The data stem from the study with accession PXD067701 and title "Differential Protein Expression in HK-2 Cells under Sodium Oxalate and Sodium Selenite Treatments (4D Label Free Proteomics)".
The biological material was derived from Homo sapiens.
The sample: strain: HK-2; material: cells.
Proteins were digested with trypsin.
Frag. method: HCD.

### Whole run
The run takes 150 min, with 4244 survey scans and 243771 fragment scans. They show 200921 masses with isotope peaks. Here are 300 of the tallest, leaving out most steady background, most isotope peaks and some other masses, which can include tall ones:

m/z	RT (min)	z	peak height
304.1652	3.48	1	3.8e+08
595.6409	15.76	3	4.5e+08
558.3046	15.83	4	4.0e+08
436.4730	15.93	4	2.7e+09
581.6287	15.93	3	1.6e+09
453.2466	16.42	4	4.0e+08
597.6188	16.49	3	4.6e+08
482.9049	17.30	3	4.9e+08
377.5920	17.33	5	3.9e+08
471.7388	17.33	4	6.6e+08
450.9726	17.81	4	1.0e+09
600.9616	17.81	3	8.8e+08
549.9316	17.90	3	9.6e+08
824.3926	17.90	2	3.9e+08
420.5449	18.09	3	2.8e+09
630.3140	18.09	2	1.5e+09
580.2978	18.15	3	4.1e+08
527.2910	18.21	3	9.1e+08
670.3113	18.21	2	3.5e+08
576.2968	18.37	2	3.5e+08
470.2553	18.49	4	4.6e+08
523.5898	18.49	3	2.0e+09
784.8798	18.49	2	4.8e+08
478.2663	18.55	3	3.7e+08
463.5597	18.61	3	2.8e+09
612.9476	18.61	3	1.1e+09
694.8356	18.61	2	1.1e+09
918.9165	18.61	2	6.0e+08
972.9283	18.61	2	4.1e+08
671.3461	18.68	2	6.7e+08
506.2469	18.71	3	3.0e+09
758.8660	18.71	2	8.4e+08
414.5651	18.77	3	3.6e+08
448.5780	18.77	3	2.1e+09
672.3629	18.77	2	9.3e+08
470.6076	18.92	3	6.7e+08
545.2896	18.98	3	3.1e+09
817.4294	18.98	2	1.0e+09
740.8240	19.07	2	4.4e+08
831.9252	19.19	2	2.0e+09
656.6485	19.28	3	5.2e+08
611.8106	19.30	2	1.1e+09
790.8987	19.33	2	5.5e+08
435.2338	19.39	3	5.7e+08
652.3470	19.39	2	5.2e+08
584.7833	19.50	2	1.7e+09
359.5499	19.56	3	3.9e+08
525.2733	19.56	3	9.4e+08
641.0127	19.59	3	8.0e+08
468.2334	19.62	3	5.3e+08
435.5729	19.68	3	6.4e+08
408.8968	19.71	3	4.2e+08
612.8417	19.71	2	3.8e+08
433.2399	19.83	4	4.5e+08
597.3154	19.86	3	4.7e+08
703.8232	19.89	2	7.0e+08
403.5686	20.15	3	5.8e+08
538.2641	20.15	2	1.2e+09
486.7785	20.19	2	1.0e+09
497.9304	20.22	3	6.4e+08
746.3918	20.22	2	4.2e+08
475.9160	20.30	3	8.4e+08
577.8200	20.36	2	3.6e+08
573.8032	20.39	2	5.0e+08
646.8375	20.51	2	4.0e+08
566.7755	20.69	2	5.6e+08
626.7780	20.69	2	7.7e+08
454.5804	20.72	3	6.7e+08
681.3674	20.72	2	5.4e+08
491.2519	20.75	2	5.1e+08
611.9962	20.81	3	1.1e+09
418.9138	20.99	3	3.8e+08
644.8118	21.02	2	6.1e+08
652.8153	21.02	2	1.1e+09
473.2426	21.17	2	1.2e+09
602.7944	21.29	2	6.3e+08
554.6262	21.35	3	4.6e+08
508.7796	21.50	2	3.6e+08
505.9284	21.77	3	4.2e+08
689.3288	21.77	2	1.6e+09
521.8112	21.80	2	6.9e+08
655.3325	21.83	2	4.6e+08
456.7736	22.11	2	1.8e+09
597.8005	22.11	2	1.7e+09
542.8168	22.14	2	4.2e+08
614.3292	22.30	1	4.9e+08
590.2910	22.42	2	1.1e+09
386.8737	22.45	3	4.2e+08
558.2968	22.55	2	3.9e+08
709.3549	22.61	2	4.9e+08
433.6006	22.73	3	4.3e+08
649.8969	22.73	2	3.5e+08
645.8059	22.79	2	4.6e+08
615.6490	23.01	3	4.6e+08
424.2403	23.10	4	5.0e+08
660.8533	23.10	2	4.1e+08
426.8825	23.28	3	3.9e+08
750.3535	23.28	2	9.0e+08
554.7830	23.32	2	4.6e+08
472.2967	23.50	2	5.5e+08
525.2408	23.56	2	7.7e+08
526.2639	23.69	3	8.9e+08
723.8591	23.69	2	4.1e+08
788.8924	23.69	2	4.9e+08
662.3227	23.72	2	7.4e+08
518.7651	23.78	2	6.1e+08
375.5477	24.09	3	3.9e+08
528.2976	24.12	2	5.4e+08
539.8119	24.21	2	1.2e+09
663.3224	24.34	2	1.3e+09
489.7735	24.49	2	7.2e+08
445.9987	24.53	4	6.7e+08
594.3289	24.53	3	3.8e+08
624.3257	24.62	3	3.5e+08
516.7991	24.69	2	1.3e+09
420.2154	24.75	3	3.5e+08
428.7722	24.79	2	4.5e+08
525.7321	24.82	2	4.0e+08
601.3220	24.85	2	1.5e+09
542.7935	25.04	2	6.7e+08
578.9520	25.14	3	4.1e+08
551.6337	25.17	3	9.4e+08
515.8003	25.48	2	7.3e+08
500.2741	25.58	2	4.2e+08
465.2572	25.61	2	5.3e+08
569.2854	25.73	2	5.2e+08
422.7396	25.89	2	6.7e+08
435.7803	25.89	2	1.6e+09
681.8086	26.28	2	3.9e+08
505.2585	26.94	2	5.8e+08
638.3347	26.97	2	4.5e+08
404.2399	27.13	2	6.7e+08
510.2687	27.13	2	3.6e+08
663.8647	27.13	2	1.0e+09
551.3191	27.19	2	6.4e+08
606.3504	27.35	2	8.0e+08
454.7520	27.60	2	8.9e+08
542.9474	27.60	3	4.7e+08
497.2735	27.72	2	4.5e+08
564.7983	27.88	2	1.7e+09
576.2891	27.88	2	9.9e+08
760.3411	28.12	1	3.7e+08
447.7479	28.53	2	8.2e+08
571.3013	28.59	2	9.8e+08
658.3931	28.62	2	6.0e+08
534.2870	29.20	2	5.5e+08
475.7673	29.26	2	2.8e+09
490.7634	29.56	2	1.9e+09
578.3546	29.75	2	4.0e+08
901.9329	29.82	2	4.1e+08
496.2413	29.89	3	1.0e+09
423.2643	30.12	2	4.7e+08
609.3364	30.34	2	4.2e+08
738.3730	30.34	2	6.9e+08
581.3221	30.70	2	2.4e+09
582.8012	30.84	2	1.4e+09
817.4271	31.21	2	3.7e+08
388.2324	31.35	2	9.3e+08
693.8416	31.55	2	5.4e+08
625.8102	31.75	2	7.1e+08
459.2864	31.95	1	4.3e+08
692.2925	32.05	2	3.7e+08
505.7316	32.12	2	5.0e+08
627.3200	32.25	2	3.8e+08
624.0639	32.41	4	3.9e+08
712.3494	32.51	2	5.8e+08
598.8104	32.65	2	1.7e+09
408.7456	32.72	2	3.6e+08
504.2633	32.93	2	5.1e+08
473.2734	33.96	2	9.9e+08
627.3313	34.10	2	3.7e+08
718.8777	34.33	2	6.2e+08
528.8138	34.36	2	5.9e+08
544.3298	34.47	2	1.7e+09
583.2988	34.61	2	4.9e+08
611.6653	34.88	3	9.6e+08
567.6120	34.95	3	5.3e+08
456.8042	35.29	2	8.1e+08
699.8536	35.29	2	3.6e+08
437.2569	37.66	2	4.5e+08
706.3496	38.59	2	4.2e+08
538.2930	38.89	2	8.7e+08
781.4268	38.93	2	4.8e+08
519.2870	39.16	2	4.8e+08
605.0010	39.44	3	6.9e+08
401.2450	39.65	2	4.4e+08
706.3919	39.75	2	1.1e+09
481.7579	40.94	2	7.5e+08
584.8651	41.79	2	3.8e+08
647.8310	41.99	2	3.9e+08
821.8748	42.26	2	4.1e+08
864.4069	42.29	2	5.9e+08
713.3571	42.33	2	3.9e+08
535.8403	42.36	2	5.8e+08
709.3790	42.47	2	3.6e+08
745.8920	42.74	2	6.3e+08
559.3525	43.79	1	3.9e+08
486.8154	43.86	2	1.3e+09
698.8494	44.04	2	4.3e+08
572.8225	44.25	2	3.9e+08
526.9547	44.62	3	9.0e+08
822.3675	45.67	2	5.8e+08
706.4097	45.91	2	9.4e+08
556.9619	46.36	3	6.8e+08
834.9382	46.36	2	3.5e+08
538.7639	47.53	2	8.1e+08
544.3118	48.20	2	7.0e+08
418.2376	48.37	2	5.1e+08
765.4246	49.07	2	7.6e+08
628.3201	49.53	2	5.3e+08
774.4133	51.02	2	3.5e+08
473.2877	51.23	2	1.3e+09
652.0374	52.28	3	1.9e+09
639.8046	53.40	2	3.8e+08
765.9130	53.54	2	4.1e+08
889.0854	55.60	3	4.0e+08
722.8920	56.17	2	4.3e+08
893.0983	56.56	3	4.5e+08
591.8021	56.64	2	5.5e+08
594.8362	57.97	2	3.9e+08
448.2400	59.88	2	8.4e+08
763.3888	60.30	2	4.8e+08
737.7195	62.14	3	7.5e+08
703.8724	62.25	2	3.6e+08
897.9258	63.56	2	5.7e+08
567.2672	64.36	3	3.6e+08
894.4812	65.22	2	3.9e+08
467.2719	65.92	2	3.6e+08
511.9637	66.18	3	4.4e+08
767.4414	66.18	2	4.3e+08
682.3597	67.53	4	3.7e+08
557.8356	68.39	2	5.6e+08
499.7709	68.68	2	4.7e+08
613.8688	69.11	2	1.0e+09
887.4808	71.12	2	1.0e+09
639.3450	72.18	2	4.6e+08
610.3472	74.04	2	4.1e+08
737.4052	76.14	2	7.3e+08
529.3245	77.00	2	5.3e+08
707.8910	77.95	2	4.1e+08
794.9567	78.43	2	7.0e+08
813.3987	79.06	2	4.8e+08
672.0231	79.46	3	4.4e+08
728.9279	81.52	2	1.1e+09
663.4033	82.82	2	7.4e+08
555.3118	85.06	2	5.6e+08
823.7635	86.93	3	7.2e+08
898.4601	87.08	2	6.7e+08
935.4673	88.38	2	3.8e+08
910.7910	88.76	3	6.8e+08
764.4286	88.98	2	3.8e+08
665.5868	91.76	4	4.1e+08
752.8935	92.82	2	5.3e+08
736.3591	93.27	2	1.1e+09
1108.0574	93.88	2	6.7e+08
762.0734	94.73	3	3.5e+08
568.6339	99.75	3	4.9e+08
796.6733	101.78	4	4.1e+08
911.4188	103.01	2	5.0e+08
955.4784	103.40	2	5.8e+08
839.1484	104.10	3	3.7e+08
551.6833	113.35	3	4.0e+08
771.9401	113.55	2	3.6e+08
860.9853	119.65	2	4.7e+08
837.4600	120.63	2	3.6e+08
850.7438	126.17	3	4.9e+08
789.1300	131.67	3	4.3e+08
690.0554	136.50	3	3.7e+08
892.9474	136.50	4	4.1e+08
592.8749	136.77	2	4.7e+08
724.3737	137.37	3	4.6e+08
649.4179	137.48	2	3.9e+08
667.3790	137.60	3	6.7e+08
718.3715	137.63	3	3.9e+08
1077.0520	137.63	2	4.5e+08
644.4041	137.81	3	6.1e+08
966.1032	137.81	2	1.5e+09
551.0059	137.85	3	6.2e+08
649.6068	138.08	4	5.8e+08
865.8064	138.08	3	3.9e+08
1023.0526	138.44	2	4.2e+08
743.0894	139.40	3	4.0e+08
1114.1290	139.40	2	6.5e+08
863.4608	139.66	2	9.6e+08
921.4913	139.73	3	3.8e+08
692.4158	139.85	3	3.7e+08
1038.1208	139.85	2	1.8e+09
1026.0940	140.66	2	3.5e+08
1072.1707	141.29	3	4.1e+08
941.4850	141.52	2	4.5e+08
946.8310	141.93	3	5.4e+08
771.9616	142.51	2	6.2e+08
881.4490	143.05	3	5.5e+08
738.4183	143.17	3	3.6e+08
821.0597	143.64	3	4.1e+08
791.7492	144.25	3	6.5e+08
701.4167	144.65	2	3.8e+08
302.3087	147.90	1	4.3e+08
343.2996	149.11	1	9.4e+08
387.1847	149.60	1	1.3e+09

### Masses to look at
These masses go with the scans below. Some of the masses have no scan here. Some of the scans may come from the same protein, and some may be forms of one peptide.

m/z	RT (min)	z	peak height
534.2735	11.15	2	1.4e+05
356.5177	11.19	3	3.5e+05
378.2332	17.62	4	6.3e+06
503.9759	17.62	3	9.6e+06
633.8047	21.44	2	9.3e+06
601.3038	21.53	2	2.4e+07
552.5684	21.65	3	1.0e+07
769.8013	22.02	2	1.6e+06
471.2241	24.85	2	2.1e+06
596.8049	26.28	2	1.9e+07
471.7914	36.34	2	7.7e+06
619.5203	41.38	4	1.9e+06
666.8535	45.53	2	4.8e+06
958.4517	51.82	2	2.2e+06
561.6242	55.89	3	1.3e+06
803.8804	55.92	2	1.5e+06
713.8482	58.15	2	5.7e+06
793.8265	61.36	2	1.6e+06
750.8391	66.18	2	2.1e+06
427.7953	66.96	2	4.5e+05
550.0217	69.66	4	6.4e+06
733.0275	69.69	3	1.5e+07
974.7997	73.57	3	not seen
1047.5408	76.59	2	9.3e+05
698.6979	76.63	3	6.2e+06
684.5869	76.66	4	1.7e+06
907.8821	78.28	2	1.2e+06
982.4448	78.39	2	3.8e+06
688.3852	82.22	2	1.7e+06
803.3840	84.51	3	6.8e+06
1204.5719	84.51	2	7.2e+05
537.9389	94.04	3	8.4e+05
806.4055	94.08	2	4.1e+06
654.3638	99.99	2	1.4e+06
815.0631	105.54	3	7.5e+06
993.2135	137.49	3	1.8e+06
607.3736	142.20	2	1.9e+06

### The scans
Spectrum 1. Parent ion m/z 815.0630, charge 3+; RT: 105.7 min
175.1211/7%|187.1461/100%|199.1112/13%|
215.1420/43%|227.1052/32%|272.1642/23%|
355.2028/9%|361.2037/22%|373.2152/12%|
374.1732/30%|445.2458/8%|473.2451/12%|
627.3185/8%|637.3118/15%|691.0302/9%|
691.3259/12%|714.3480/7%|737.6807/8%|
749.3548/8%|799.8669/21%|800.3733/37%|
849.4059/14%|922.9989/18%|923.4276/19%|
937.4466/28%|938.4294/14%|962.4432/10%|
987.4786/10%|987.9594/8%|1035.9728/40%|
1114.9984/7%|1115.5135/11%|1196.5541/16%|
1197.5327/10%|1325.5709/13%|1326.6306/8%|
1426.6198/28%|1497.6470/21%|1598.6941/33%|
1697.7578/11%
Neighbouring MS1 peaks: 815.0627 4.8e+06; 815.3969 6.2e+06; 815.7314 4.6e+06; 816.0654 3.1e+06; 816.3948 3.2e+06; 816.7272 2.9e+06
Interpretation: TLGTPEFVTATEC(+57.02)VHYFEWR (99%)
Source protein: Cation-independent mannose-6-phosphate receptor (IGF2R, P11717)
Interpreted peaks: 175.12: y1, 361.20: y2, 637.31: y4, 800.37: y5, 937.45: y6, 1196.55: y8, 1325.57: y9, 1426.62: y10, 1497.65: y11, 1598.69: y12, 799.87: y12²⁺, 1697.76: y13, 849.41: y13²⁺, 1035.97: y16²⁺, 1115.00: y18²⁺, 215.14: b2, 272.16: b3, 373.22: b4, 355.20: b4-H2O, 187.15: a2, 199.11: TP internal, 227.11: PE internal, 374.17: PEF internal, 473.25: PEFV internal

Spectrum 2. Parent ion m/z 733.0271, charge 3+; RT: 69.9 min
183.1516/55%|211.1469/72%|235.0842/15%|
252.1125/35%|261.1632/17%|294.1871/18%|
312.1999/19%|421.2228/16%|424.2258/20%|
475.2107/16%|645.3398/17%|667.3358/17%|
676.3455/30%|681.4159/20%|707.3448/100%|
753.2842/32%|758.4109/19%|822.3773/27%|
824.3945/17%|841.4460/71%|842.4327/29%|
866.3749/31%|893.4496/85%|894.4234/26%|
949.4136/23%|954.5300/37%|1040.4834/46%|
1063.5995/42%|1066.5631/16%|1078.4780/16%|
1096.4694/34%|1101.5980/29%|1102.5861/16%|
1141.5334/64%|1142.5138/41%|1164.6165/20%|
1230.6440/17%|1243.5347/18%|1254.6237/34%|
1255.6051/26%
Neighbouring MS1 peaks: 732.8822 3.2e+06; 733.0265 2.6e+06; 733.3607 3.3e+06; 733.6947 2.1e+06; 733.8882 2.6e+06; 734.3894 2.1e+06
Interpretation: NHQEEDLTEFLC(+57.02)ANHVLK (90%)
Source protein: Protein canopy homolog 3 (CNPY3, Q9BT09)
Interpreted peaks: 681.42: y6, 841.45: y7, 421.22: y7²⁺, 954.53: y8, 1101.60: y9, 1230.64: y10, 252.11: b2, 753.28: b6, 866.37: b7, 1096.47: b9, 1243.53: b10, 235.08: b2-NH3, 949.41: b8-H2O, 475.21: b8-H2O²⁺

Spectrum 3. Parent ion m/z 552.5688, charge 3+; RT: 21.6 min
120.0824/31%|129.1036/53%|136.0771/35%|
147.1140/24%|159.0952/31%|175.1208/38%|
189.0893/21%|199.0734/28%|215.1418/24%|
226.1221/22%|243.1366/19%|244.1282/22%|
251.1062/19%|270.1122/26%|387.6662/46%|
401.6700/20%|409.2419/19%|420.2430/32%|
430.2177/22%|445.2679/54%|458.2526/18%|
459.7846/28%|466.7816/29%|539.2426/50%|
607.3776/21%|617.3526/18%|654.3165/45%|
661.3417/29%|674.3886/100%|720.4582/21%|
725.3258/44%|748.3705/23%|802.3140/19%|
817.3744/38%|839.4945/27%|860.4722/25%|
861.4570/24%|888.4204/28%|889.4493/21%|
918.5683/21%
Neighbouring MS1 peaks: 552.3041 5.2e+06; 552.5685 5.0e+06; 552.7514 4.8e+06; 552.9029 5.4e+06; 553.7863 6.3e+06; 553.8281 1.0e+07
Interpretation: DYDRDHEWGFC(+57.02)R (75%)
Source protein: Cation-independent mannose-6-phosphate receptor (IGF2R, P11717), if the peptide is right
Interpreted peaks: 175.12: y1, 539.24: y4, 725.33: y5, 802.31: b6, 251.11: a2, 120.08: Imm-F, 136.08: Imm-Y

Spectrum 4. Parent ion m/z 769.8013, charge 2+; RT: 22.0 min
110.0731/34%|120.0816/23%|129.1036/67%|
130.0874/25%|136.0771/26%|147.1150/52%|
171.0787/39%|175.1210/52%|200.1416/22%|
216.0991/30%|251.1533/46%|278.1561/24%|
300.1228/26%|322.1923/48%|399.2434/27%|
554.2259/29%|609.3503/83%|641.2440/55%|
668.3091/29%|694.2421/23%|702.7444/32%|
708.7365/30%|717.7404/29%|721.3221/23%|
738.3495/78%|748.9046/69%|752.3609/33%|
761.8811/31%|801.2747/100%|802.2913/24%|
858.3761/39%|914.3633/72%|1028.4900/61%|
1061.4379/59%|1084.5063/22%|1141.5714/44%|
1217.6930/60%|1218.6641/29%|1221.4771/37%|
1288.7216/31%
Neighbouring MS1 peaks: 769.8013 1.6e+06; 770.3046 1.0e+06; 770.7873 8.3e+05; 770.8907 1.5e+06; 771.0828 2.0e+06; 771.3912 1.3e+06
Interpretation: STEC(+57.02)FLC(+57.02)SC(+57.02)C(+57.02)SK (90%)
Source protein: Testin (TES, Q9UGI8)
Interpreted peaks: 147.12: y1, 641.24: y5, 801.27: y6, 914.36: y7, 1061.44: y8, 1221.48: y9, 129.10: y1-H2O, 130.09: y1-NH3, 171.08: b2-H2O, 300.12: b3-H2O, 120.08: Imm-F

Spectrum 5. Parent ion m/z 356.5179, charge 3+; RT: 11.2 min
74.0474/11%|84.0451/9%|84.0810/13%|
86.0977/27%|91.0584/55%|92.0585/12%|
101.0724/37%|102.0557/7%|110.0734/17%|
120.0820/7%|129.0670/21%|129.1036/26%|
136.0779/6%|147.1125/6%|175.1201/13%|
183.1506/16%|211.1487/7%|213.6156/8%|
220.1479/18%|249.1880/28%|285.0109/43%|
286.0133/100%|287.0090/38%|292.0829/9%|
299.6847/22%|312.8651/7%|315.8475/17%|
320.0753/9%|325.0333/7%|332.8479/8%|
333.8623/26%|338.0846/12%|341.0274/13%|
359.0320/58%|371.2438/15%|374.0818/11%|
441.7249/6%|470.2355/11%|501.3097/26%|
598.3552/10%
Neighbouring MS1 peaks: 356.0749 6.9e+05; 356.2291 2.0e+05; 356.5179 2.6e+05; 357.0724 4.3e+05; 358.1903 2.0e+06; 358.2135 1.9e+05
Interpretation: GAGAESSHPVR (90%)
Source protein: Cation-independent mannose-6-phosphate receptor (IGF2R, P11717)
Interpreted peaks: 175.12: y1, 371.24: y3, 441.72: y8²⁺, 470.24: y9²⁺, 129.07: b2, 101.07: a2, 84.05: Imm-E-H2O, 102.06: Imm-E, 110.07: Imm-H

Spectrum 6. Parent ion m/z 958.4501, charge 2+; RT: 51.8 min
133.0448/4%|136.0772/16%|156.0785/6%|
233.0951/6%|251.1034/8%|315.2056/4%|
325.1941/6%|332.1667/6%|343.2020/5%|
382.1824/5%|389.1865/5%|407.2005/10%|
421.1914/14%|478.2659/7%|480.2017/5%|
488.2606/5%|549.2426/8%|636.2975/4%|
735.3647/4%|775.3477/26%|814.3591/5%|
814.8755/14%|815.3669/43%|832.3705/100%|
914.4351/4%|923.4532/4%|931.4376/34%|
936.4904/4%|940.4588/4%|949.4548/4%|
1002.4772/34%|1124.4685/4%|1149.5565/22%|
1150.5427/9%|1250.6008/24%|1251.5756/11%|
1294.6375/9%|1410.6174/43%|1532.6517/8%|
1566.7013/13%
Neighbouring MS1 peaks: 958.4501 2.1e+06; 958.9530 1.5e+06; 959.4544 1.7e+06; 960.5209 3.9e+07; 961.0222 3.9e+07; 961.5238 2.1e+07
Interpretation: YSVGVC(+57.02)TFAVGPEQGGC(+57.02)K (99%)
Source protein: Cation-independent mannose-6-phosphate receptor (IGF2R, P11717)
Interpreted peaks: 421.19: y4, 549.24: y5, 775.35: y7, 832.37: y8, 931.44: y9, 1002.48: y10, 1149.56: y11, 1250.60: y12, 1410.62: y13, 1566.70: y15, 251.10: b2, 407.20: b4, 814.36: y8-H2O, 233.10: b2-H2O, 332.17: b3-H2O, 389.19: b4-H2O, 488.26: b5-H2O, 949.45: p-H2O²⁺, 343.20: SVGV internal, 133.04: Imm-C(cam), 136.08: Imm-Y

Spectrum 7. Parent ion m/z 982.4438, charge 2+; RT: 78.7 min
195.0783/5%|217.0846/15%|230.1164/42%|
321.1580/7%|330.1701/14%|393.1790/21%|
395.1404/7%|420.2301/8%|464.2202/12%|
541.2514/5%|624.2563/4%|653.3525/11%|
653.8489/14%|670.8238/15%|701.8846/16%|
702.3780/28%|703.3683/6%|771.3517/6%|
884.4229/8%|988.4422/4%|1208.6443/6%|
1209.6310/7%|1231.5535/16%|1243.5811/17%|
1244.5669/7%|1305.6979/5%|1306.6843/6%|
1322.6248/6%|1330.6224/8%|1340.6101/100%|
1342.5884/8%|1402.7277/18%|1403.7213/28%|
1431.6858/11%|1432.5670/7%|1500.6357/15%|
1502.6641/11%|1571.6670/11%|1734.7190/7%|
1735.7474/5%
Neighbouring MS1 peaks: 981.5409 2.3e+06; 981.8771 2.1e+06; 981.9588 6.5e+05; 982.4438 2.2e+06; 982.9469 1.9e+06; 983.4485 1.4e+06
Interpretation: TQYAC(+57.02)PPFDLTEC(+57.02)SFK (90%)
Source protein: Cation-independent mannose-6-phosphate receptor (IGF2R, P11717)
Interpreted peaks: 541.25: y4, 771.35: y6, 884.42: y7, 1243.58: y10, 1340.61: y11, 670.82: y11²⁺, 1500.64: y12, 1571.67: y13, 1734.72: y14, 230.12: b2, 393.18: b3, 464.22: b4, 624.26: b5, 1322.62: y11-H2O, 330.17: DLT internal, 395.14: YAC(+57.02) internal

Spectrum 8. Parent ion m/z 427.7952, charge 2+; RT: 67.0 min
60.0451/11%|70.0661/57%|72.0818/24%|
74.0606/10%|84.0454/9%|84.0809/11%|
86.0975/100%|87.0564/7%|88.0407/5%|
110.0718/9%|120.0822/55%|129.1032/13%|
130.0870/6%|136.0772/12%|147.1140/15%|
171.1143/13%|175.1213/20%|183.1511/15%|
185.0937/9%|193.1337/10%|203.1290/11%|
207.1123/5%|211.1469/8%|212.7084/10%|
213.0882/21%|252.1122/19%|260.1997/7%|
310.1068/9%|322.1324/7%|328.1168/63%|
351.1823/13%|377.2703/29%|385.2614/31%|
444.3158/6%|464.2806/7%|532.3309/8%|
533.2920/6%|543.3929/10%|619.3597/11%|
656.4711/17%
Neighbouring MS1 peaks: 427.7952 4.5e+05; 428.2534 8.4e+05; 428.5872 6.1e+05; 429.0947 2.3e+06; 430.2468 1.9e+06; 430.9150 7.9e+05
Interpretation: TPLVALLK (99%)
Source protein: HEAT repeat-containing protein 3 (HEATR3, Q7Z4Q2)
Interpreted peaks: 147.11: y1, 260.20: y2, 444.32: y4, 543.39: y5, 656.47: y6, 377.27: y7²⁺, 129.10: y1-H2O, 130.09: y1-NH3, 74.06: a1, 171.11: a2, 183.15: PL-CO internal, 211.15: PL internal, 70.07: Imm-P, 72.08: Imm-V, 84.08: Imm-K-NH3, 86.10: Imm-L/I

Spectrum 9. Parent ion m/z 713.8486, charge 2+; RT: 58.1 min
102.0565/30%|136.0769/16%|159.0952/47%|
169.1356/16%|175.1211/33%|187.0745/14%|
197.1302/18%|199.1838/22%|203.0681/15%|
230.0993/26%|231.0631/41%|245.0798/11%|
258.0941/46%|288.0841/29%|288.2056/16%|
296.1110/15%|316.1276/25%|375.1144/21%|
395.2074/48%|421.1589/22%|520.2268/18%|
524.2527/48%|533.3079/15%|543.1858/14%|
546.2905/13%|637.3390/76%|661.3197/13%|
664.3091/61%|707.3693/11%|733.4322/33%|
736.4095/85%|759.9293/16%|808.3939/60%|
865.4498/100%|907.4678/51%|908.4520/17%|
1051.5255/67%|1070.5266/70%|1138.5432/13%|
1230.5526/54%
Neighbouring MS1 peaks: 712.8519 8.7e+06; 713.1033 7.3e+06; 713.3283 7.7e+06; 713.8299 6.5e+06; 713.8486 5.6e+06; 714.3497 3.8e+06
Interpretation: VPC(+57.02)YVFDEELR (99%)
Source protein: Cation-independent mannose-6-phosphate receptor (IGF2R, P11717)
Interpreted peaks: 175.12: y1, 288.21: y2, 546.29: y4, 661.32: y5, 808.39: y6, 907.47: y7, 1070.53: y8, 1230.55: y9, 664.31: y10²⁺, 197.13: b2, 520.23: b4, 169.14: a2, 421.16: PC(+57.02)Y internal, 102.06: Imm-E, 136.08: Imm-Y

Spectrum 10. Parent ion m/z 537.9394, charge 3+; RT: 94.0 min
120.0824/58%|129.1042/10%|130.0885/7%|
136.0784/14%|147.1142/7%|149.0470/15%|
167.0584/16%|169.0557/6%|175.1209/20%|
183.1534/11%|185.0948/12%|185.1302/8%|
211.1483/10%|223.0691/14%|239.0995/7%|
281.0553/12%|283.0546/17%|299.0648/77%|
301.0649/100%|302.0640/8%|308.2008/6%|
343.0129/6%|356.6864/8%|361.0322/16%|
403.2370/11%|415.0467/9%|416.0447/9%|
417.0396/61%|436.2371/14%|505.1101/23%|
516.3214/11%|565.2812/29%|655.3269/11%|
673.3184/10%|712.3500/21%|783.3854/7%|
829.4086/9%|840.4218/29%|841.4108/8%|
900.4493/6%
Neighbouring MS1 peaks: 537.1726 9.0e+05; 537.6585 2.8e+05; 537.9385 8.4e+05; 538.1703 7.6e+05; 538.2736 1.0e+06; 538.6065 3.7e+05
Interpretation: DPPIYSVGAFENFR (90%)
Source protein: RNA-binding protein 12B (RBM12B, Q8IXT5)
Interpreted peaks: 175.12: y1, 436.24: y3, 565.28: y4, 712.35: y5, 783.39: y6, 840.42: y7, 673.32: b6, 829.41: b8, 900.45: b9, 655.33: b6-H2O, 185.09: a2, 308.20: PPI internal, 120.08: Imm-F, 136.08: Imm-Y

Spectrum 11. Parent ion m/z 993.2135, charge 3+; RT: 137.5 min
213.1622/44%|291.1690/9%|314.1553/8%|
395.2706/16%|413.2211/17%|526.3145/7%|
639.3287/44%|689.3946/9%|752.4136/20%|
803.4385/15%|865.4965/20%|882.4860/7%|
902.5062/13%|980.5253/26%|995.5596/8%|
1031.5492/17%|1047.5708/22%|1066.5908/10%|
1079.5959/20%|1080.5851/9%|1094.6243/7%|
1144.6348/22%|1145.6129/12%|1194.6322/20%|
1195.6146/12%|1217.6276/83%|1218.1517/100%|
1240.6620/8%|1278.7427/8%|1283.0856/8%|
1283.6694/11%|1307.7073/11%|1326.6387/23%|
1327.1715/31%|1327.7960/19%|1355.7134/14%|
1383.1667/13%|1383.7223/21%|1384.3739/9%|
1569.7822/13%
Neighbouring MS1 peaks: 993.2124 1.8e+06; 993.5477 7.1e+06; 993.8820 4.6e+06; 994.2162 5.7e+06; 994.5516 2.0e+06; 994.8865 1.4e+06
Interpretation: IVISMPQDFRPVSSIIDVDILPETHR (90%)
Source protein: Partitioning defective 6 homolog beta (PARD6B, Q9BYG5)
Interpreted peaks: 639.33: y5, 752.41: y6, 865.50: y7, 980.53: y8, 1079.60: y9, 1194.63: y10, 1307.71: y11, 1047.57: y18²⁺, 213.16: b2, 1031.55: b9, 395.27: b4-H2O, 526.31: b5-H2O

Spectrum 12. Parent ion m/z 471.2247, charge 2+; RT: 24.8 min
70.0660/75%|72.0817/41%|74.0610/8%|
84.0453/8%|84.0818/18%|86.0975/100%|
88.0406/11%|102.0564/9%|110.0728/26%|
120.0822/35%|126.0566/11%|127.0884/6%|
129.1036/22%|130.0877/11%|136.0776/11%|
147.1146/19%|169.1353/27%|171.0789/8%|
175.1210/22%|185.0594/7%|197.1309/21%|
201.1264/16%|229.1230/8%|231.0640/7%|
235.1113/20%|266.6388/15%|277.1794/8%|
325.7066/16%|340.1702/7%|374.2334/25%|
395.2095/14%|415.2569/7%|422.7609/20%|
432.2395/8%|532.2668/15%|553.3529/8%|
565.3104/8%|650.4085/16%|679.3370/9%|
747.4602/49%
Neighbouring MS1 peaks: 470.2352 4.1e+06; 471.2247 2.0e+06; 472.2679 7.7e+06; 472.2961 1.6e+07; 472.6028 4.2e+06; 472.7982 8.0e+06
Interpretation: DFFHGYR (75%)
Source protein: RNA-binding protein 12B (RBM12B, Q8IXT5), if the peptide is right
Interpreted peaks: 175.12: y1, 395.21: y3, 532.27: y4, 266.64: y4²⁺, 679.34: y5, 340.17: y5²⁺, 88.04: a1, 235.11: a2, 110.07: Imm-H, 120.08: Imm-F, 136.08: Imm-Y

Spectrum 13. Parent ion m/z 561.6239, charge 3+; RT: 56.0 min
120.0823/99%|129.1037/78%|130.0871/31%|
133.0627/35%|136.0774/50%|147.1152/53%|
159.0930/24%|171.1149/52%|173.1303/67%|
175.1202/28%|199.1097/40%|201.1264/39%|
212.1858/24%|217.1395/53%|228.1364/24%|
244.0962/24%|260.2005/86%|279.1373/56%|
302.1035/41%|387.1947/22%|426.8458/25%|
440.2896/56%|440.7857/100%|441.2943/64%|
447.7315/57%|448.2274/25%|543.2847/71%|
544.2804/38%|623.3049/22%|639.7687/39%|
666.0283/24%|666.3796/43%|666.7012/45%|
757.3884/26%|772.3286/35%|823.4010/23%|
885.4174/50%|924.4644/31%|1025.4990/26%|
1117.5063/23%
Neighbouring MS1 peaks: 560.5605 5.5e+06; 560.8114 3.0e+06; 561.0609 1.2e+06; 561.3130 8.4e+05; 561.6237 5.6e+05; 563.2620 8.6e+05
Interpretation: DQTINLILDESHER (60%)
Source protein: U6 snRNA-associated Sm-like protein LSm8 (LSM8, O95777), if the peptide is right
Interpreted peaks: 175.12: y1, 772.33: y6, 885.42: y7, 244.10: b2

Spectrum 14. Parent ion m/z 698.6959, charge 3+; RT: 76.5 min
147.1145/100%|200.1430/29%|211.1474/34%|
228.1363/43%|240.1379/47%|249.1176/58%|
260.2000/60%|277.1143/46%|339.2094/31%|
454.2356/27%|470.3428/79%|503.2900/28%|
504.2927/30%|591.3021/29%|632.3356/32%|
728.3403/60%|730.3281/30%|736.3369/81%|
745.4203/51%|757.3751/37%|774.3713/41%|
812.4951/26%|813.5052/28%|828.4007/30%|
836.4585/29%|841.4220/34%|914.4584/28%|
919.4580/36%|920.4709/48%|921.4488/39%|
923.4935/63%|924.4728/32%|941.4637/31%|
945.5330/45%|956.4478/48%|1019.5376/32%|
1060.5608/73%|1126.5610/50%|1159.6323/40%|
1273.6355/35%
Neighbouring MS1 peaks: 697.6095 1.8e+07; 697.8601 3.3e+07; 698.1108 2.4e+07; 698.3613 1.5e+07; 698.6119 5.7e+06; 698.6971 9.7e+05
Interpretation: GRPGSGTSGVDSLSNFIESVK (60%)
Source protein: RNA-binding protein 12B (RBM12B, Q8IXT5), if the peptide is right
Interpreted peaks: 147.11: y1, 836.46: y7, 923.49: y8, 1019.54: y9-NH3

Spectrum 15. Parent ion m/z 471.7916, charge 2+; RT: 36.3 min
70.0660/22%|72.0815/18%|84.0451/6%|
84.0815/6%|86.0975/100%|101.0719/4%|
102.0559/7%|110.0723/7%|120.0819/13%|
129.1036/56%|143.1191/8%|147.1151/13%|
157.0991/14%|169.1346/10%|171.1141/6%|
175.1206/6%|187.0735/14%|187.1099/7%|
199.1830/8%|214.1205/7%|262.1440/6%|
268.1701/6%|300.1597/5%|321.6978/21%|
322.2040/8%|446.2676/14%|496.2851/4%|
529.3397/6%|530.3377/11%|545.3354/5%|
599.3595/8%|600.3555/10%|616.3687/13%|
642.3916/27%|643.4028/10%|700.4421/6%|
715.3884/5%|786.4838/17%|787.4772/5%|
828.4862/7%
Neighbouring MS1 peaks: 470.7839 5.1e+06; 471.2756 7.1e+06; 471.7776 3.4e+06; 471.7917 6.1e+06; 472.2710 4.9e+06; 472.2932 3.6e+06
Interpretation: GVGLGEALVK (60%)
Source protein: RNA-binding protein 12B (RBM12B, Q8IXT5), if the peptide is right
Interpreted peaks: 147.12: y1, 616.37: y6, 786.48: y8, 157.10: b2, 214.12: b3, 129.10: a2, 143.12: GL-CO internal, 171.11: GL internal, 187.07: GE internal, 300.16: LGE internal, 72.08: Imm-V, 84.05: Imm-E-H2O, 84.08: Imm-K-NH3, 86.10: Imm-L/I, 102.06: Imm-E

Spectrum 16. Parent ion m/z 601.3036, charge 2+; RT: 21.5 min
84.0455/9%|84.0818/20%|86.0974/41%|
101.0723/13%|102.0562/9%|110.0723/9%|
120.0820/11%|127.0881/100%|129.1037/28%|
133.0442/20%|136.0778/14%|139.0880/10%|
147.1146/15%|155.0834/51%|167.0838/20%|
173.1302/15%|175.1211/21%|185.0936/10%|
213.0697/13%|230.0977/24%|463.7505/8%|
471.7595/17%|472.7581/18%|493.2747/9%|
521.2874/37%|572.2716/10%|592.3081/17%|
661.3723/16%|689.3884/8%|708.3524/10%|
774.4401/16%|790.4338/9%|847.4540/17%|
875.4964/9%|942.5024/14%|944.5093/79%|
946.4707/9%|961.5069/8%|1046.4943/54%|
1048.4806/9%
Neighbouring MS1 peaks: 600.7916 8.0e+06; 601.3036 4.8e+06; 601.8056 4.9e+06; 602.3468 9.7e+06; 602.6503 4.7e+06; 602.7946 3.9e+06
Interpretation: C(+57.02)PPGTAAC(+57.02)LVR (99%)
Source protein: Cation-independent mannose-6-phosphate receptor (IGF2R, P11717)
Interpreted peaks: 175.12: y1, 689.39: y6, 790.43: y7, 847.45: y8, 944.51: y9, 472.76: y9²⁺, 521.29: y10²⁺, 463.75: y9-H2O²⁺, 133.04: a1, 230.10: a2, 86.10: Imm-L/I

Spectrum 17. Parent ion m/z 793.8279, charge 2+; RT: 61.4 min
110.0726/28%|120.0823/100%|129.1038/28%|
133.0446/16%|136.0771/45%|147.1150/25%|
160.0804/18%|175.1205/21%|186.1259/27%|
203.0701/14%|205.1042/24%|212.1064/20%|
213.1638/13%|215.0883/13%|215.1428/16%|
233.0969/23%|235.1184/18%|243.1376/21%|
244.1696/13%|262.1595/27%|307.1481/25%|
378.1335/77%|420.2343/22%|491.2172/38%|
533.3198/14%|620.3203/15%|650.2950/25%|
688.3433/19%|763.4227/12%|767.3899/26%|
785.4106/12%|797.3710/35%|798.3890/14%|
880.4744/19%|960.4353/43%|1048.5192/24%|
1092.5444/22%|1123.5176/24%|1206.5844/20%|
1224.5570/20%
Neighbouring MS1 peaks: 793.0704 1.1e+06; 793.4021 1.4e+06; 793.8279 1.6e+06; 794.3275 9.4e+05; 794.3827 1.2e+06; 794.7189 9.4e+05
Interpretation: DSC(+57.02)TYYFSWDSR (90%)
Source protein: Cation-independent mannose-6-phosphate receptor (IGF2R, P11717)
Interpreted peaks: 175.12: y1, 262.16: y2, 650.30: y5, 797.37: y6, 960.44: y7, 1123.52: y8, 1224.56: y9, 203.07: b2, 120.08: Imm-F, 133.04: Imm-C(cam), 136.08: Imm-Y

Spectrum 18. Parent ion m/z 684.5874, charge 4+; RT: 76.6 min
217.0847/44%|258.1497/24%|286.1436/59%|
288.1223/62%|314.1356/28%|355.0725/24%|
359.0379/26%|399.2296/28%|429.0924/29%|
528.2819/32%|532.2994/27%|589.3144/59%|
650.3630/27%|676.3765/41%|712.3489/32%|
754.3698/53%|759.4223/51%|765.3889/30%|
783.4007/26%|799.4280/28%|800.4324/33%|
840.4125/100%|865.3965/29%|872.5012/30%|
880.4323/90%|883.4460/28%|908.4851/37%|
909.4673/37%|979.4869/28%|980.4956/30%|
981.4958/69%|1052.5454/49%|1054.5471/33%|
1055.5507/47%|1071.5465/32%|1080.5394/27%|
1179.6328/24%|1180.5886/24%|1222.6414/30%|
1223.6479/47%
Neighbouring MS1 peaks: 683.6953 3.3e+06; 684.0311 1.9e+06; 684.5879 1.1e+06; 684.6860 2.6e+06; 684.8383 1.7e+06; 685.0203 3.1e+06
Interpretation: GDHSHLFDSKDPPIYSVGAFENFR (60%)
Source protein: RNA-binding protein 12B (RBM12B, Q8IXT5), if the peptide is right
Interpreted peaks: 712.35: y5, 840.41: y7

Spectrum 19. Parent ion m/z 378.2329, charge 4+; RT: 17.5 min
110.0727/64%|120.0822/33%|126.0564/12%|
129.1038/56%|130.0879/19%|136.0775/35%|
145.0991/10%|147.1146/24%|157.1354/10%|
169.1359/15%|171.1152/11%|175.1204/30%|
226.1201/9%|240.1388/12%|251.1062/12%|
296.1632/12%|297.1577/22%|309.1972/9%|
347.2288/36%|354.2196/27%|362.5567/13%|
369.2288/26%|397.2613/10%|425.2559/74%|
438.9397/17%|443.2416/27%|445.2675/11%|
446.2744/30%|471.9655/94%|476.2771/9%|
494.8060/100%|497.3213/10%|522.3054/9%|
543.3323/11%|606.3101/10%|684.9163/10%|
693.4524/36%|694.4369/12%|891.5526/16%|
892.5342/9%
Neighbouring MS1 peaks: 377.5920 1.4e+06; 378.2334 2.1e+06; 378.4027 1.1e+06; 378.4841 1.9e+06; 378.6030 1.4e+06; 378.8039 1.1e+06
Interpretation: KGPAAPPPTPVKPPR (99%)
Source protein: Caveolae-associated protein 3 (CAVIN3, Q969G5)
Interpreted peaks: 175.12: y1, 369.23: y3, 497.32: y4, 693.45: y6, 347.23: y6²⁺, 891.55: y8, 446.27: y8²⁺, 494.81: y9²⁺, 543.33: y10²⁺, 362.56: y10³⁺, 354.22: b4, 425.26: b5, 522.31: b6, 397.26: a5, 226.12: GPA internal, 240.14: PAA internal, 296.16: PPT internal, 297.16: GPAA internal

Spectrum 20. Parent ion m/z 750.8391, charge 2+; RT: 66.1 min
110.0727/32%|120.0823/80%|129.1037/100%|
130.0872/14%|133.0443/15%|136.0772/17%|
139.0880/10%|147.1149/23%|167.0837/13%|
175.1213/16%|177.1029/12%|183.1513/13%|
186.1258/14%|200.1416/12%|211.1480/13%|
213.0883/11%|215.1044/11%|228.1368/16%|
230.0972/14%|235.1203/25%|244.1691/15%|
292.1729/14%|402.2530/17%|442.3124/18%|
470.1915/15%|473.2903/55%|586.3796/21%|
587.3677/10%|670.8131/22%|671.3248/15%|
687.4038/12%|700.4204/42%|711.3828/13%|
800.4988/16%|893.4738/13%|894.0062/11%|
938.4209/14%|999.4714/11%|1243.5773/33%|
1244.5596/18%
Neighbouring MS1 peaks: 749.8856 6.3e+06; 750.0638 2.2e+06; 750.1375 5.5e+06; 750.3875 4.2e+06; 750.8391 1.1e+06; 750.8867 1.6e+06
Interpretation: C(+57.02)PPFDLTEC(+57.02)SFK (60%)
Source protein: Cation-independent mannose-6-phosphate receptor (IGF2R, P11717), if the peptide is right
Interpreted peaks: 147.11: y1, 1243.58: y10, 670.81: y11²⁺, 129.10: y1-H2O, 130.09: y1-NH3, 133.04: a1, 230.10: a2, 120.08: Imm-F

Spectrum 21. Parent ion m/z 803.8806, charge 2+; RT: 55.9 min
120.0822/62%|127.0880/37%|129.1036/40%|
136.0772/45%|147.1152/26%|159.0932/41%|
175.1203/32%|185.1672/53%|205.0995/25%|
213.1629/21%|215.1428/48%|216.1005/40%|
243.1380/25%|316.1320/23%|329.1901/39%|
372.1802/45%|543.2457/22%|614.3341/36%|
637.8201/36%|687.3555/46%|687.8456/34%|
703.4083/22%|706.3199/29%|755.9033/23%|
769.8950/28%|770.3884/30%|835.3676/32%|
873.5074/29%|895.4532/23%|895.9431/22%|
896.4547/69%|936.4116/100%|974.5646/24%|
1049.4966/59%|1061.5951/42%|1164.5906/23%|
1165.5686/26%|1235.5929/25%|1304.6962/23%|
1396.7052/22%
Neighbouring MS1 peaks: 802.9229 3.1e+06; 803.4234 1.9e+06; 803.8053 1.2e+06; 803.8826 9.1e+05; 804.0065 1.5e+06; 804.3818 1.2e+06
Interpretation: EIEWITEYAC(+57.02)HR (99%)
Source protein: Cation-independent mannose-6-phosphate receptor (IGF2R, P11717)
Interpreted peaks: 175.12: y1, 543.25: y4, 706.32: y5, 835.37: y6, 936.41: y7, 1049.50: y8, 1235.59: y9, 243.14: b2, 372.18: b3, 215.14: a2, 136.08: Imm-Y, 159.09: Imm-W

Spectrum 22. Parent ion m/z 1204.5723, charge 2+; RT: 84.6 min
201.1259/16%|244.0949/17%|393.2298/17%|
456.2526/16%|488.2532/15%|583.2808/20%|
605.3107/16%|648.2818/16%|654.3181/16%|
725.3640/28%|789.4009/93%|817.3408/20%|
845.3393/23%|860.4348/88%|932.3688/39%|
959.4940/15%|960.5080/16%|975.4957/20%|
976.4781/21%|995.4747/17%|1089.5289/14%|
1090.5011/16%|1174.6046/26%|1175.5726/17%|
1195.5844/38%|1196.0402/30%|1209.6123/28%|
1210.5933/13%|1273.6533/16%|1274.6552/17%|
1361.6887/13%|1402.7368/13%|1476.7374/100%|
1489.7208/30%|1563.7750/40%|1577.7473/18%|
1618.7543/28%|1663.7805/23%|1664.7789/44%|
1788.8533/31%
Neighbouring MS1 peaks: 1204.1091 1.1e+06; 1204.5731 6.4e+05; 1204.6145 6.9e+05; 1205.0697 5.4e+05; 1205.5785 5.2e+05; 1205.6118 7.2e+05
Interpretation: LDFC(+57.02)DGHSPAVTITFVC(+57.02)PSER (90%)
Source protein: Cation-independent mannose-6-phosphate receptor (IGF2R, P11717)
Interpreted peaks: 488.25: y4, 648.28: y5, 995.47: y8, 1209.61: y10, 605.31: y10²⁺, 1476.74: y13, 1563.78: y14, 1090.50: y19²⁺, 845.34: b7, 932.37: b8, 1361.69: y12-H2O, 201.13: a2, 817.34: a7, 1195.58: p-H2O²⁺, 1196.04: p-NH3²⁺
Probably mixed in: LVQDYGLESEVAQHLAATYGDK (2+, m/z 1204.11): 456.25: b4, 583.28: y5, 654.32: y6, 975.50: y9, 1174.60: y11

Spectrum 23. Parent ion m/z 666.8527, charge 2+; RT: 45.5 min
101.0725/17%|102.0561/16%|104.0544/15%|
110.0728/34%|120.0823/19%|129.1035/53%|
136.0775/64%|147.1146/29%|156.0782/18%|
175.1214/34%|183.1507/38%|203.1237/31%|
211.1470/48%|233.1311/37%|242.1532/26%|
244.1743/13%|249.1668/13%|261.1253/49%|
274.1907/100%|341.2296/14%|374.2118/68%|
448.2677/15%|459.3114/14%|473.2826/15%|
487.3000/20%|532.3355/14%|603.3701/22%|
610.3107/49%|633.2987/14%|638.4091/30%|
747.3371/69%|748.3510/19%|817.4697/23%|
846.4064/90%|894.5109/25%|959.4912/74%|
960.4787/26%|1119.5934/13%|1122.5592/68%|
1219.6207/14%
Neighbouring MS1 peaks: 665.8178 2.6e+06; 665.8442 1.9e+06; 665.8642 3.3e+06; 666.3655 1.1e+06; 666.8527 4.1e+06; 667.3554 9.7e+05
Interpretation: LPYLVNEDDVR (99%)
Source protein: RNA-binding protein 12B (RBM12B, Q8IXT5)
Interpreted peaks: 175.12: y1, 274.19: y2, 633.30: y5, 747.34: y6, 846.41: y7, 959.49: y8, 1122.56: y9, 1219.62: y10, 610.31: y10²⁺, 211.15: b2, 374.21: b3, 487.30: b4, 183.15: a2, 233.13: PY-CO internal, 261.13: PY internal, 473.28: PYLV internal, 102.06: Imm-E, 136.08: Imm-Y

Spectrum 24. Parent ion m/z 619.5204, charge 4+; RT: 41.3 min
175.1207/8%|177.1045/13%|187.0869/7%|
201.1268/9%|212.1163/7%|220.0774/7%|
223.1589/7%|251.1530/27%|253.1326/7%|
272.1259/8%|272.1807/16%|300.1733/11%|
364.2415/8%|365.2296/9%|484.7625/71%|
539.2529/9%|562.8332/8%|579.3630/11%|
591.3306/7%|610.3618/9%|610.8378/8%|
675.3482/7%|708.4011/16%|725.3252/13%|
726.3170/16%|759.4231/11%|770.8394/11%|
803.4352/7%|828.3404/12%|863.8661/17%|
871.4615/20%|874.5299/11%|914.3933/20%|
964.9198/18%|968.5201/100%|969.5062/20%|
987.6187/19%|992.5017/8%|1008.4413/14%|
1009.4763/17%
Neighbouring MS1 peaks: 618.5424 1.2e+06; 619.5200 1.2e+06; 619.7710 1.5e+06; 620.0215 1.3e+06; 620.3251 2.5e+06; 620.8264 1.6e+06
Interpretation: LWC(+57.02)STTADYDRDHEWGFC(+57.02)R (90%)
Source protein: Cation-independent mannose-6-phosphate receptor (IGF2R, P11717)
Interpreted peaks: 175.12: y1, 539.25: y4, 725.33: y5, 770.84: y11²⁺, 828.34: y12²⁺, 863.87: y13²⁺, 914.39: y14²⁺, 964.92: y15²⁺, 1008.44: y16²⁺, 300.17: b2, 272.18: a2

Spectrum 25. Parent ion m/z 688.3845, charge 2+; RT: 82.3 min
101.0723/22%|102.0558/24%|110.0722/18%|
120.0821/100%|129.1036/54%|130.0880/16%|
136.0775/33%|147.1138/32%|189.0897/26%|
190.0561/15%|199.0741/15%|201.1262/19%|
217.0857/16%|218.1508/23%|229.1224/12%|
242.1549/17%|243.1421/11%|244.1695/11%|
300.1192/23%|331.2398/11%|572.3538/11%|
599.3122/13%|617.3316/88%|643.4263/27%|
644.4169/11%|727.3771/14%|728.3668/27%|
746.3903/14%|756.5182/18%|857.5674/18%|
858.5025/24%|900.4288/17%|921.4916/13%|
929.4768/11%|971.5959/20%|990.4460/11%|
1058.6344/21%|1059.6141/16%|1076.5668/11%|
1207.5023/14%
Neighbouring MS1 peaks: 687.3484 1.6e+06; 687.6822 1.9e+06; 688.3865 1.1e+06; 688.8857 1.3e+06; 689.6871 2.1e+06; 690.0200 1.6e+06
Interpretation: DTTSNTLAQLLAK (99%)
Source protein: Caveolae-associated protein 3 (CAVIN3, Q969G5)
Interpreted peaks: 147.11: y1, 218.15: y2, 331.24: y3, 643.43: y6, 756.52: y7, 857.57: y8, 971.60: y9, 1058.63: y10, 217.09: b2, 129.10: y1-H2O, 130.09: y1-NH3, 201.13: y2-NH3, 199.07: b2-H2O, 300.12: b3-H2O, 189.09: a2, 101.07: Imm-Q

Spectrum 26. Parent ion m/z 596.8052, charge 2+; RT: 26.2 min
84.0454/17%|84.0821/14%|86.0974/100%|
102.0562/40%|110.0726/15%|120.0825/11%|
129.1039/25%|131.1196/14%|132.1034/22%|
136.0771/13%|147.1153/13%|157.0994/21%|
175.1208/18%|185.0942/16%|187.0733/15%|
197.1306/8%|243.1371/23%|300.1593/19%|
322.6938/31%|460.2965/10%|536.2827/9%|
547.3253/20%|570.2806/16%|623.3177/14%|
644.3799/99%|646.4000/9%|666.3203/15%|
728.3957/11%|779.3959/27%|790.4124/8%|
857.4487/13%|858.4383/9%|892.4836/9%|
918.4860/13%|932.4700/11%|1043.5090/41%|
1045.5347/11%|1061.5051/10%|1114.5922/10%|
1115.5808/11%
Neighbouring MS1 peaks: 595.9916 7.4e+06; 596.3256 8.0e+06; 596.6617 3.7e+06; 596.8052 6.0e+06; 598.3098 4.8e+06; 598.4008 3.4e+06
Interpretation: SPLTHSPPDEL (70%)
Source protein: Protein canopy homolog 3 (CNPY3, Q9BT09), if the peptide is right
Interpreted peaks: 132.10: y1, 570.28: y5, 185.09: b2, 536.28: b5, 623.32: b6, 932.47: b9, 1061.51: b10, 243.14: y2-H2O, 1043.51: b10-H2O, 157.10: a2, 84.05: Imm-E-H2O, 86.10: Imm-L/I, 102.06: Imm-E, 110.07: Imm-H

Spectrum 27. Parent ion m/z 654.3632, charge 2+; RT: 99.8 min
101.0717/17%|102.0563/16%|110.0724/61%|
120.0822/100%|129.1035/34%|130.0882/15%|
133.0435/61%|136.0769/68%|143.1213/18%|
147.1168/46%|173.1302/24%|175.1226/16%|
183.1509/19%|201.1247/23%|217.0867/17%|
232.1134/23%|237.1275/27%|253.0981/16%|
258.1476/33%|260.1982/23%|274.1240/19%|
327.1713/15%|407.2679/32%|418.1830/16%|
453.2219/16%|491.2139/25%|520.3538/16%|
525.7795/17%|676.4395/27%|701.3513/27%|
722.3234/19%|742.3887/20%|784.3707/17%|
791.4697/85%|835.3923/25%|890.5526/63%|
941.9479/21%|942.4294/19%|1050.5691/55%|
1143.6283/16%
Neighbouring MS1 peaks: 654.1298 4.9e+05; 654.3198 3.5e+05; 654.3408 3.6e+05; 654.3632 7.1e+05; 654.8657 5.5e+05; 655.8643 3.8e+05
Interpretation: SGLC(+57.02)VDGVIFLK (99%)
Source protein: RNA-binding protein 12B (RBM12B, Q8IXT5)
Interpreted peaks: 260.20: y2, 407.27: y3, 520.35: y4, 676.44: y6, 791.47: y7, 1050.57: y9, 525.78: y9²⁺, 258.15: b3, 418.18: b4, 129.10: y1-H2O, 130.09: y1-NH3, 120.08: Imm-F, 133.04: Imm-C(cam)

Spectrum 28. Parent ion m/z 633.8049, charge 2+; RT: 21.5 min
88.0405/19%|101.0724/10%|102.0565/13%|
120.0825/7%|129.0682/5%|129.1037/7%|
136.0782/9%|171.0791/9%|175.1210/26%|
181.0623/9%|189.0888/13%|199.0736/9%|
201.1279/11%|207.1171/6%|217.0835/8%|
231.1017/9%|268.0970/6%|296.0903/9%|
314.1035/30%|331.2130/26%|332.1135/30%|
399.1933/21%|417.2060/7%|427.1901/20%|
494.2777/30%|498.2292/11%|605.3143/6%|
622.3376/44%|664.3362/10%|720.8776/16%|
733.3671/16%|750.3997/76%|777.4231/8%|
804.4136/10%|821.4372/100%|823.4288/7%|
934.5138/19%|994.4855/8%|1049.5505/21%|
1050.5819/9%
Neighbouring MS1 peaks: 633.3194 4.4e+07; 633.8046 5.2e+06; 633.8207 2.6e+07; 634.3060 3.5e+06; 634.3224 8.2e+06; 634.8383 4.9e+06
Interpretation: GAGSGC(+57.02)LGTMEVK (75%)
Source protein: Partitioning defective 6 homolog beta (PARD6B, Q9BYG5), if the peptide is right
Interpreted peaks: 664.34: y6, 777.42: y7, 994.49: y9, 129.07: b2, 129.10: y1-H2O, 101.07: a2, 102.06: Imm-E

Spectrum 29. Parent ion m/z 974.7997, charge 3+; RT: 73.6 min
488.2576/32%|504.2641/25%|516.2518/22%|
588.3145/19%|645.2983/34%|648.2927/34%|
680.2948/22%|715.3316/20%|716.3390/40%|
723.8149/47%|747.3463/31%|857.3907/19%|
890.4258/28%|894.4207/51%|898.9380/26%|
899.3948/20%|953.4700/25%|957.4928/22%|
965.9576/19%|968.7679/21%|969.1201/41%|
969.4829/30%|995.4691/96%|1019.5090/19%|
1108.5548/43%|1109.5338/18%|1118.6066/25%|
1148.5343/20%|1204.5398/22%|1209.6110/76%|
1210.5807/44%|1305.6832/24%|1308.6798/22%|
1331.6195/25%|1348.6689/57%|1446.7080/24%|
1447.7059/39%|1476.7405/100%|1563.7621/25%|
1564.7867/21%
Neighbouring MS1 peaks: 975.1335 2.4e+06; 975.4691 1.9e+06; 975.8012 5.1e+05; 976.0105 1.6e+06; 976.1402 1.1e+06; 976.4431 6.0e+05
Relative to scan 22, this peptide measures about 514.25 Da heavier. The peaks in common include scan 22's y4, y5, y8, y10, y13 and y14.
Interpretation: EEAGKLDFC(+57.02)DGHSPAVTITFVC(+57.02)PSER (90%)
Source protein: Cation-independent mannose-6-phosphate receptor (IGF2R, P11717)
Interpreted peaks: 488.26: y4, 648.29: y5, 747.35: y6, 894.42: y7, 995.47: y8, 1108.55: y9, 1209.61: y10, 1308.68: y11, 1476.74: y13, 1563.76: y14, 1204.54: y21²⁺, 890.43: b8, 680.29: b12²⁺, 723.81: b13²⁺, 857.39: b16²⁺, 899.39: b17-NH3²⁺, 968.77: p-H2O³⁺, 969.12: p-NH3³⁺

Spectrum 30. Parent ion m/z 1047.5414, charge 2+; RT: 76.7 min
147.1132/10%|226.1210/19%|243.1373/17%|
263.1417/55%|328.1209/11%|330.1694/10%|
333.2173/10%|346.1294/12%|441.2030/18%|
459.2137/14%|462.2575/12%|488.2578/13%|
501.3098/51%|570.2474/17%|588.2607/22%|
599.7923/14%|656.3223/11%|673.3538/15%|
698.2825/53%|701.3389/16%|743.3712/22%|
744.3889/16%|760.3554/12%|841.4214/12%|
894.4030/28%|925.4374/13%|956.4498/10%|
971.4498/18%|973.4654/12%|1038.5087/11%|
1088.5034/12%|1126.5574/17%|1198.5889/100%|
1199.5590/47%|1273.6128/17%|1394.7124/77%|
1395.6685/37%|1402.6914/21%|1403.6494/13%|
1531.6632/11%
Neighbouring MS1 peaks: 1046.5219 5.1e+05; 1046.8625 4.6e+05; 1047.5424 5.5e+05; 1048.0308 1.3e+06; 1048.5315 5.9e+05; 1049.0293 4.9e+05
Interpretation: GRPGSGTSGVDSLSNFIESVK (90%)
Source protein: RNA-binding protein 12B (RBM12B, Q8IXT5)
Interpreted peaks: 147.11: y1, 333.22: y3, 462.26: y4, 1394.71: y13, 971.45: b11, 760.36: b16²⁺, 1038.51: p-H2O²⁺

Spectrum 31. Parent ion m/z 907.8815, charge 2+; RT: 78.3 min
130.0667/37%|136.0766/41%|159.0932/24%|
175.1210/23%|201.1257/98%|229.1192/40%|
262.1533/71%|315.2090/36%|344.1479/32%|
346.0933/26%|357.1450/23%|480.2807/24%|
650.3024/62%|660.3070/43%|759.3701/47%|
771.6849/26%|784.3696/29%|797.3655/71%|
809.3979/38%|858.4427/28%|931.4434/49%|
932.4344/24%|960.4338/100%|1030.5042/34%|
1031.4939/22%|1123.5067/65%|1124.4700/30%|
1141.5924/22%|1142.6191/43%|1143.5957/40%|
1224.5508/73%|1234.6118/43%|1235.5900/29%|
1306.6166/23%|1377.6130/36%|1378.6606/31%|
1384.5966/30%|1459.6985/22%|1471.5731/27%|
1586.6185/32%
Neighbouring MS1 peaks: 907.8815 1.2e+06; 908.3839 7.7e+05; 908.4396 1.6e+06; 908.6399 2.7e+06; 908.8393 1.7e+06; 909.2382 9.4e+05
Relative to scan 17, the neutral mass is about 228.11 Da heavier. Recurring here: scan 17's y1, y2, y5, y6, y7, y8 and y9.
Interpretation: DIDSC(+57.02)TYYFSWDSR (99%)
Source protein: Cation-independent mannose-6-phosphate receptor (IGF2R, P11717)
Interpreted peaks: 175.12: y1, 262.15: y2, 650.30: y5, 797.37: y6, 960.43: y7, 1123.51: y8, 1224.55: y9, 1384.60: y10, 1471.57: y11, 1586.62: y12, 229.12: b2, 344.15: b3, 201.13: a2, 136.08: Imm-Y, 159.09: Imm-W

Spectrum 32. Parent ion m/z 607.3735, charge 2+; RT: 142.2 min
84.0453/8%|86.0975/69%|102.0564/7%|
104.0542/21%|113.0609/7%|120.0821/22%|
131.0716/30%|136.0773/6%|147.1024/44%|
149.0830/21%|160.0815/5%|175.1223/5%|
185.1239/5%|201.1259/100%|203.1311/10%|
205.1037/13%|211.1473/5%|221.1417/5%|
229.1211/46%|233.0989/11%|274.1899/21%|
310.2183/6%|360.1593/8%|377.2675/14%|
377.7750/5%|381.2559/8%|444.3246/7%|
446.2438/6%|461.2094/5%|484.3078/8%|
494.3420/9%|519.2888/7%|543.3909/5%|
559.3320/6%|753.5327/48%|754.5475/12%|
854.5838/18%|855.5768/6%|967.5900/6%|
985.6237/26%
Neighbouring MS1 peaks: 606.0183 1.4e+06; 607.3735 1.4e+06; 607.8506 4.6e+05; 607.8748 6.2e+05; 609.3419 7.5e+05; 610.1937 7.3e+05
Relative to scan 8, the neutral mass is about 359.16 Da heavier. Shared peaks include that scan's y4, y5 and y7²⁺.
Interpretation: DIMTPLVALLK (99%)
Source protein: HEAT repeat-containing protein 3 (HEATR3, Q7Z4Q2)
Interpreted peaks: 444.32: y4, 543.39: y5, 753.53: y7, 377.27: y7²⁺, 854.58: y8, 985.62: y9, 229.12: b2, 360.16: b3, 461.21: b4, 484.31: y9-H2O²⁺, 201.13: a2, 205.10: MT-CO internal, 211.15: PL internal, 233.10: MT internal, 310.22: PLV internal, 381.26: PLVA internal, 494.34: PLVAL internal, 86.10: Imm-L/I, 104.05: Imm-M

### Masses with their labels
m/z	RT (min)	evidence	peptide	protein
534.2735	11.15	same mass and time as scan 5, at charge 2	GAGAESSHPVR	IGF2R
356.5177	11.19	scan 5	GAGAESSHPVR	IGF2R
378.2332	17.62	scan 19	KGPAAPPPTPVKPPR	CAVIN3
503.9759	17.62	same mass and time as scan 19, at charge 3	KGPAAPPPTPVKPPR	CAVIN3
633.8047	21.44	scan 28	GAGSGC(+57.02)LGTMEVK (uncertain)	PARD6B, if the peptide is right
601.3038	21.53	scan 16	C(+57.02)PPGTAAC(+57.02)LVR	IGF2R
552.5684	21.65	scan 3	DYDRDHEWGFC(+57.02)R (uncertain)	IGF2R, if the peptide is right
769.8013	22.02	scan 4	STEC(+57.02)FLC(+57.02)SC(+57.02)C(+57.02)SK	TES
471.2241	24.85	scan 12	DFFHGYR (uncertain)	RBM12B, if the peptide is right
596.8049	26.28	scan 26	SPLTHSPPDEL (uncertain)	CNPY3, if the peptide is right
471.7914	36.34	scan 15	GVGLGEALVK (uncertain)	RBM12B, if the peptide is right
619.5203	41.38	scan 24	LWC(+57.02)STTADYDRDHEWGFC(+57.02)R	IGF2R
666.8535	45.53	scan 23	LPYLVNEDDVR	RBM12B
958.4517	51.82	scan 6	YSVGVC(+57.02)TFAVGPEQGGC(+57.02)K	IGF2R
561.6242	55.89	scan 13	DQTINLILDESHER (uncertain)	LSM8, if the peptide is right
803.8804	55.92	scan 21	EIEWITEYAC(+57.02)HR	IGF2R
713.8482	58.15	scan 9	VPC(+57.02)YVFDEELR	IGF2R
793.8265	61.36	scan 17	DSC(+57.02)TYYFSWDSR	IGF2R
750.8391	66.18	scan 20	C(+57.02)PPFDLTEC(+57.02)SFK (uncertain)	IGF2R, if the peptide is right
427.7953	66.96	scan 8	TPLVALLK	HEATR3
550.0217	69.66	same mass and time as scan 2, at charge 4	NHQEEDLTEFLC(+57.02)ANHVLK	CNPY3
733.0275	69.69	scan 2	NHQEEDLTEFLC(+57.02)ANHVLK	CNPY3
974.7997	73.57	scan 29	EEAGKLDFC(+57.02)DGHSPAVTITFVC(+57.02)PSER	IGF2R
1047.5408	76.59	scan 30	GRPGSGTSGVDSLSNFIESVK	RBM12B
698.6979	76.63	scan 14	GRPGSGTSGVDSLSNFIESVK (uncertain)	RBM12B, if the peptide is right
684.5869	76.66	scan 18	GDHSHLFDSKDPPIYSVGAFENFR (uncertain)	RBM12B, if the peptide is right
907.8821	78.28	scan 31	DIDSC(+57.02)TYYFSWDSR	IGF2R
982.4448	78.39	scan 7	TQYAC(+57.02)PPFDLTEC(+57.02)SFK	IGF2R
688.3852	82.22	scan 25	DTTSNTLAQLLAK	CAVIN3
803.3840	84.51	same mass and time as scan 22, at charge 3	LDFC(+57.02)DGHSPAVTITFVC(+57.02)PSER	IGF2R
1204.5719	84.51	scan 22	LDFC(+57.02)DGHSPAVTITFVC(+57.02)PSER	IGF2R
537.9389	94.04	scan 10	DPPIYSVGAFENFR	RBM12B
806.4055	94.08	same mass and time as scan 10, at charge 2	DPPIYSVGAFENFR	RBM12B
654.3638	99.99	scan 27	SGLC(+57.02)VDGVIFLK	RBM12B
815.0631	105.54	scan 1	TLGTPEFVTATEC(+57.02)VHYFEWR	IGF2R
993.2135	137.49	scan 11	IVISMPQDFRPVSSIIDVDILPETHR	PARD6B
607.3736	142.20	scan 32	DIMTPLVALLK	HEATR3

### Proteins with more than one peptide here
- Scans 1, 5, 6, 7, 9, 16, 17, 21, 22, 24, 29 and 31: 12 peptides of Cation-independent mannose-6-phosphate receptor (IGF2R, P11717). These scans cover residues 137-156, 172-182, 228-238, 267-292, 309-320, 1357-1372, 1834-1851, 1925-1943, 2109-2122 and 2426-2436 of its 2491 residues. Scans 3 and 20 may belong here too.
- Scans 8 and 32: 2 peptides of HEAT repeat-containing protein 3 (HEATR3, Q7Z4Q2). These scans cover residues 122-132 of its 680 residues.
- Scans 10, 23, 27 and 30: 4 peptides of RNA-binding protein 12B (RBM12B, Q8IXT5). These scans cover residues 94-114, 162-172, 176-187 and 515-528 of its 1001 residues. Scans 12, 14, 15 and 18 may belong here too.
- Scans 19 and 25: 2 peptides of Caveolae-associated protein 3 (CAVIN3, Q969G5). These scans cover residues 72-84 and 197-211 of its 261 residues.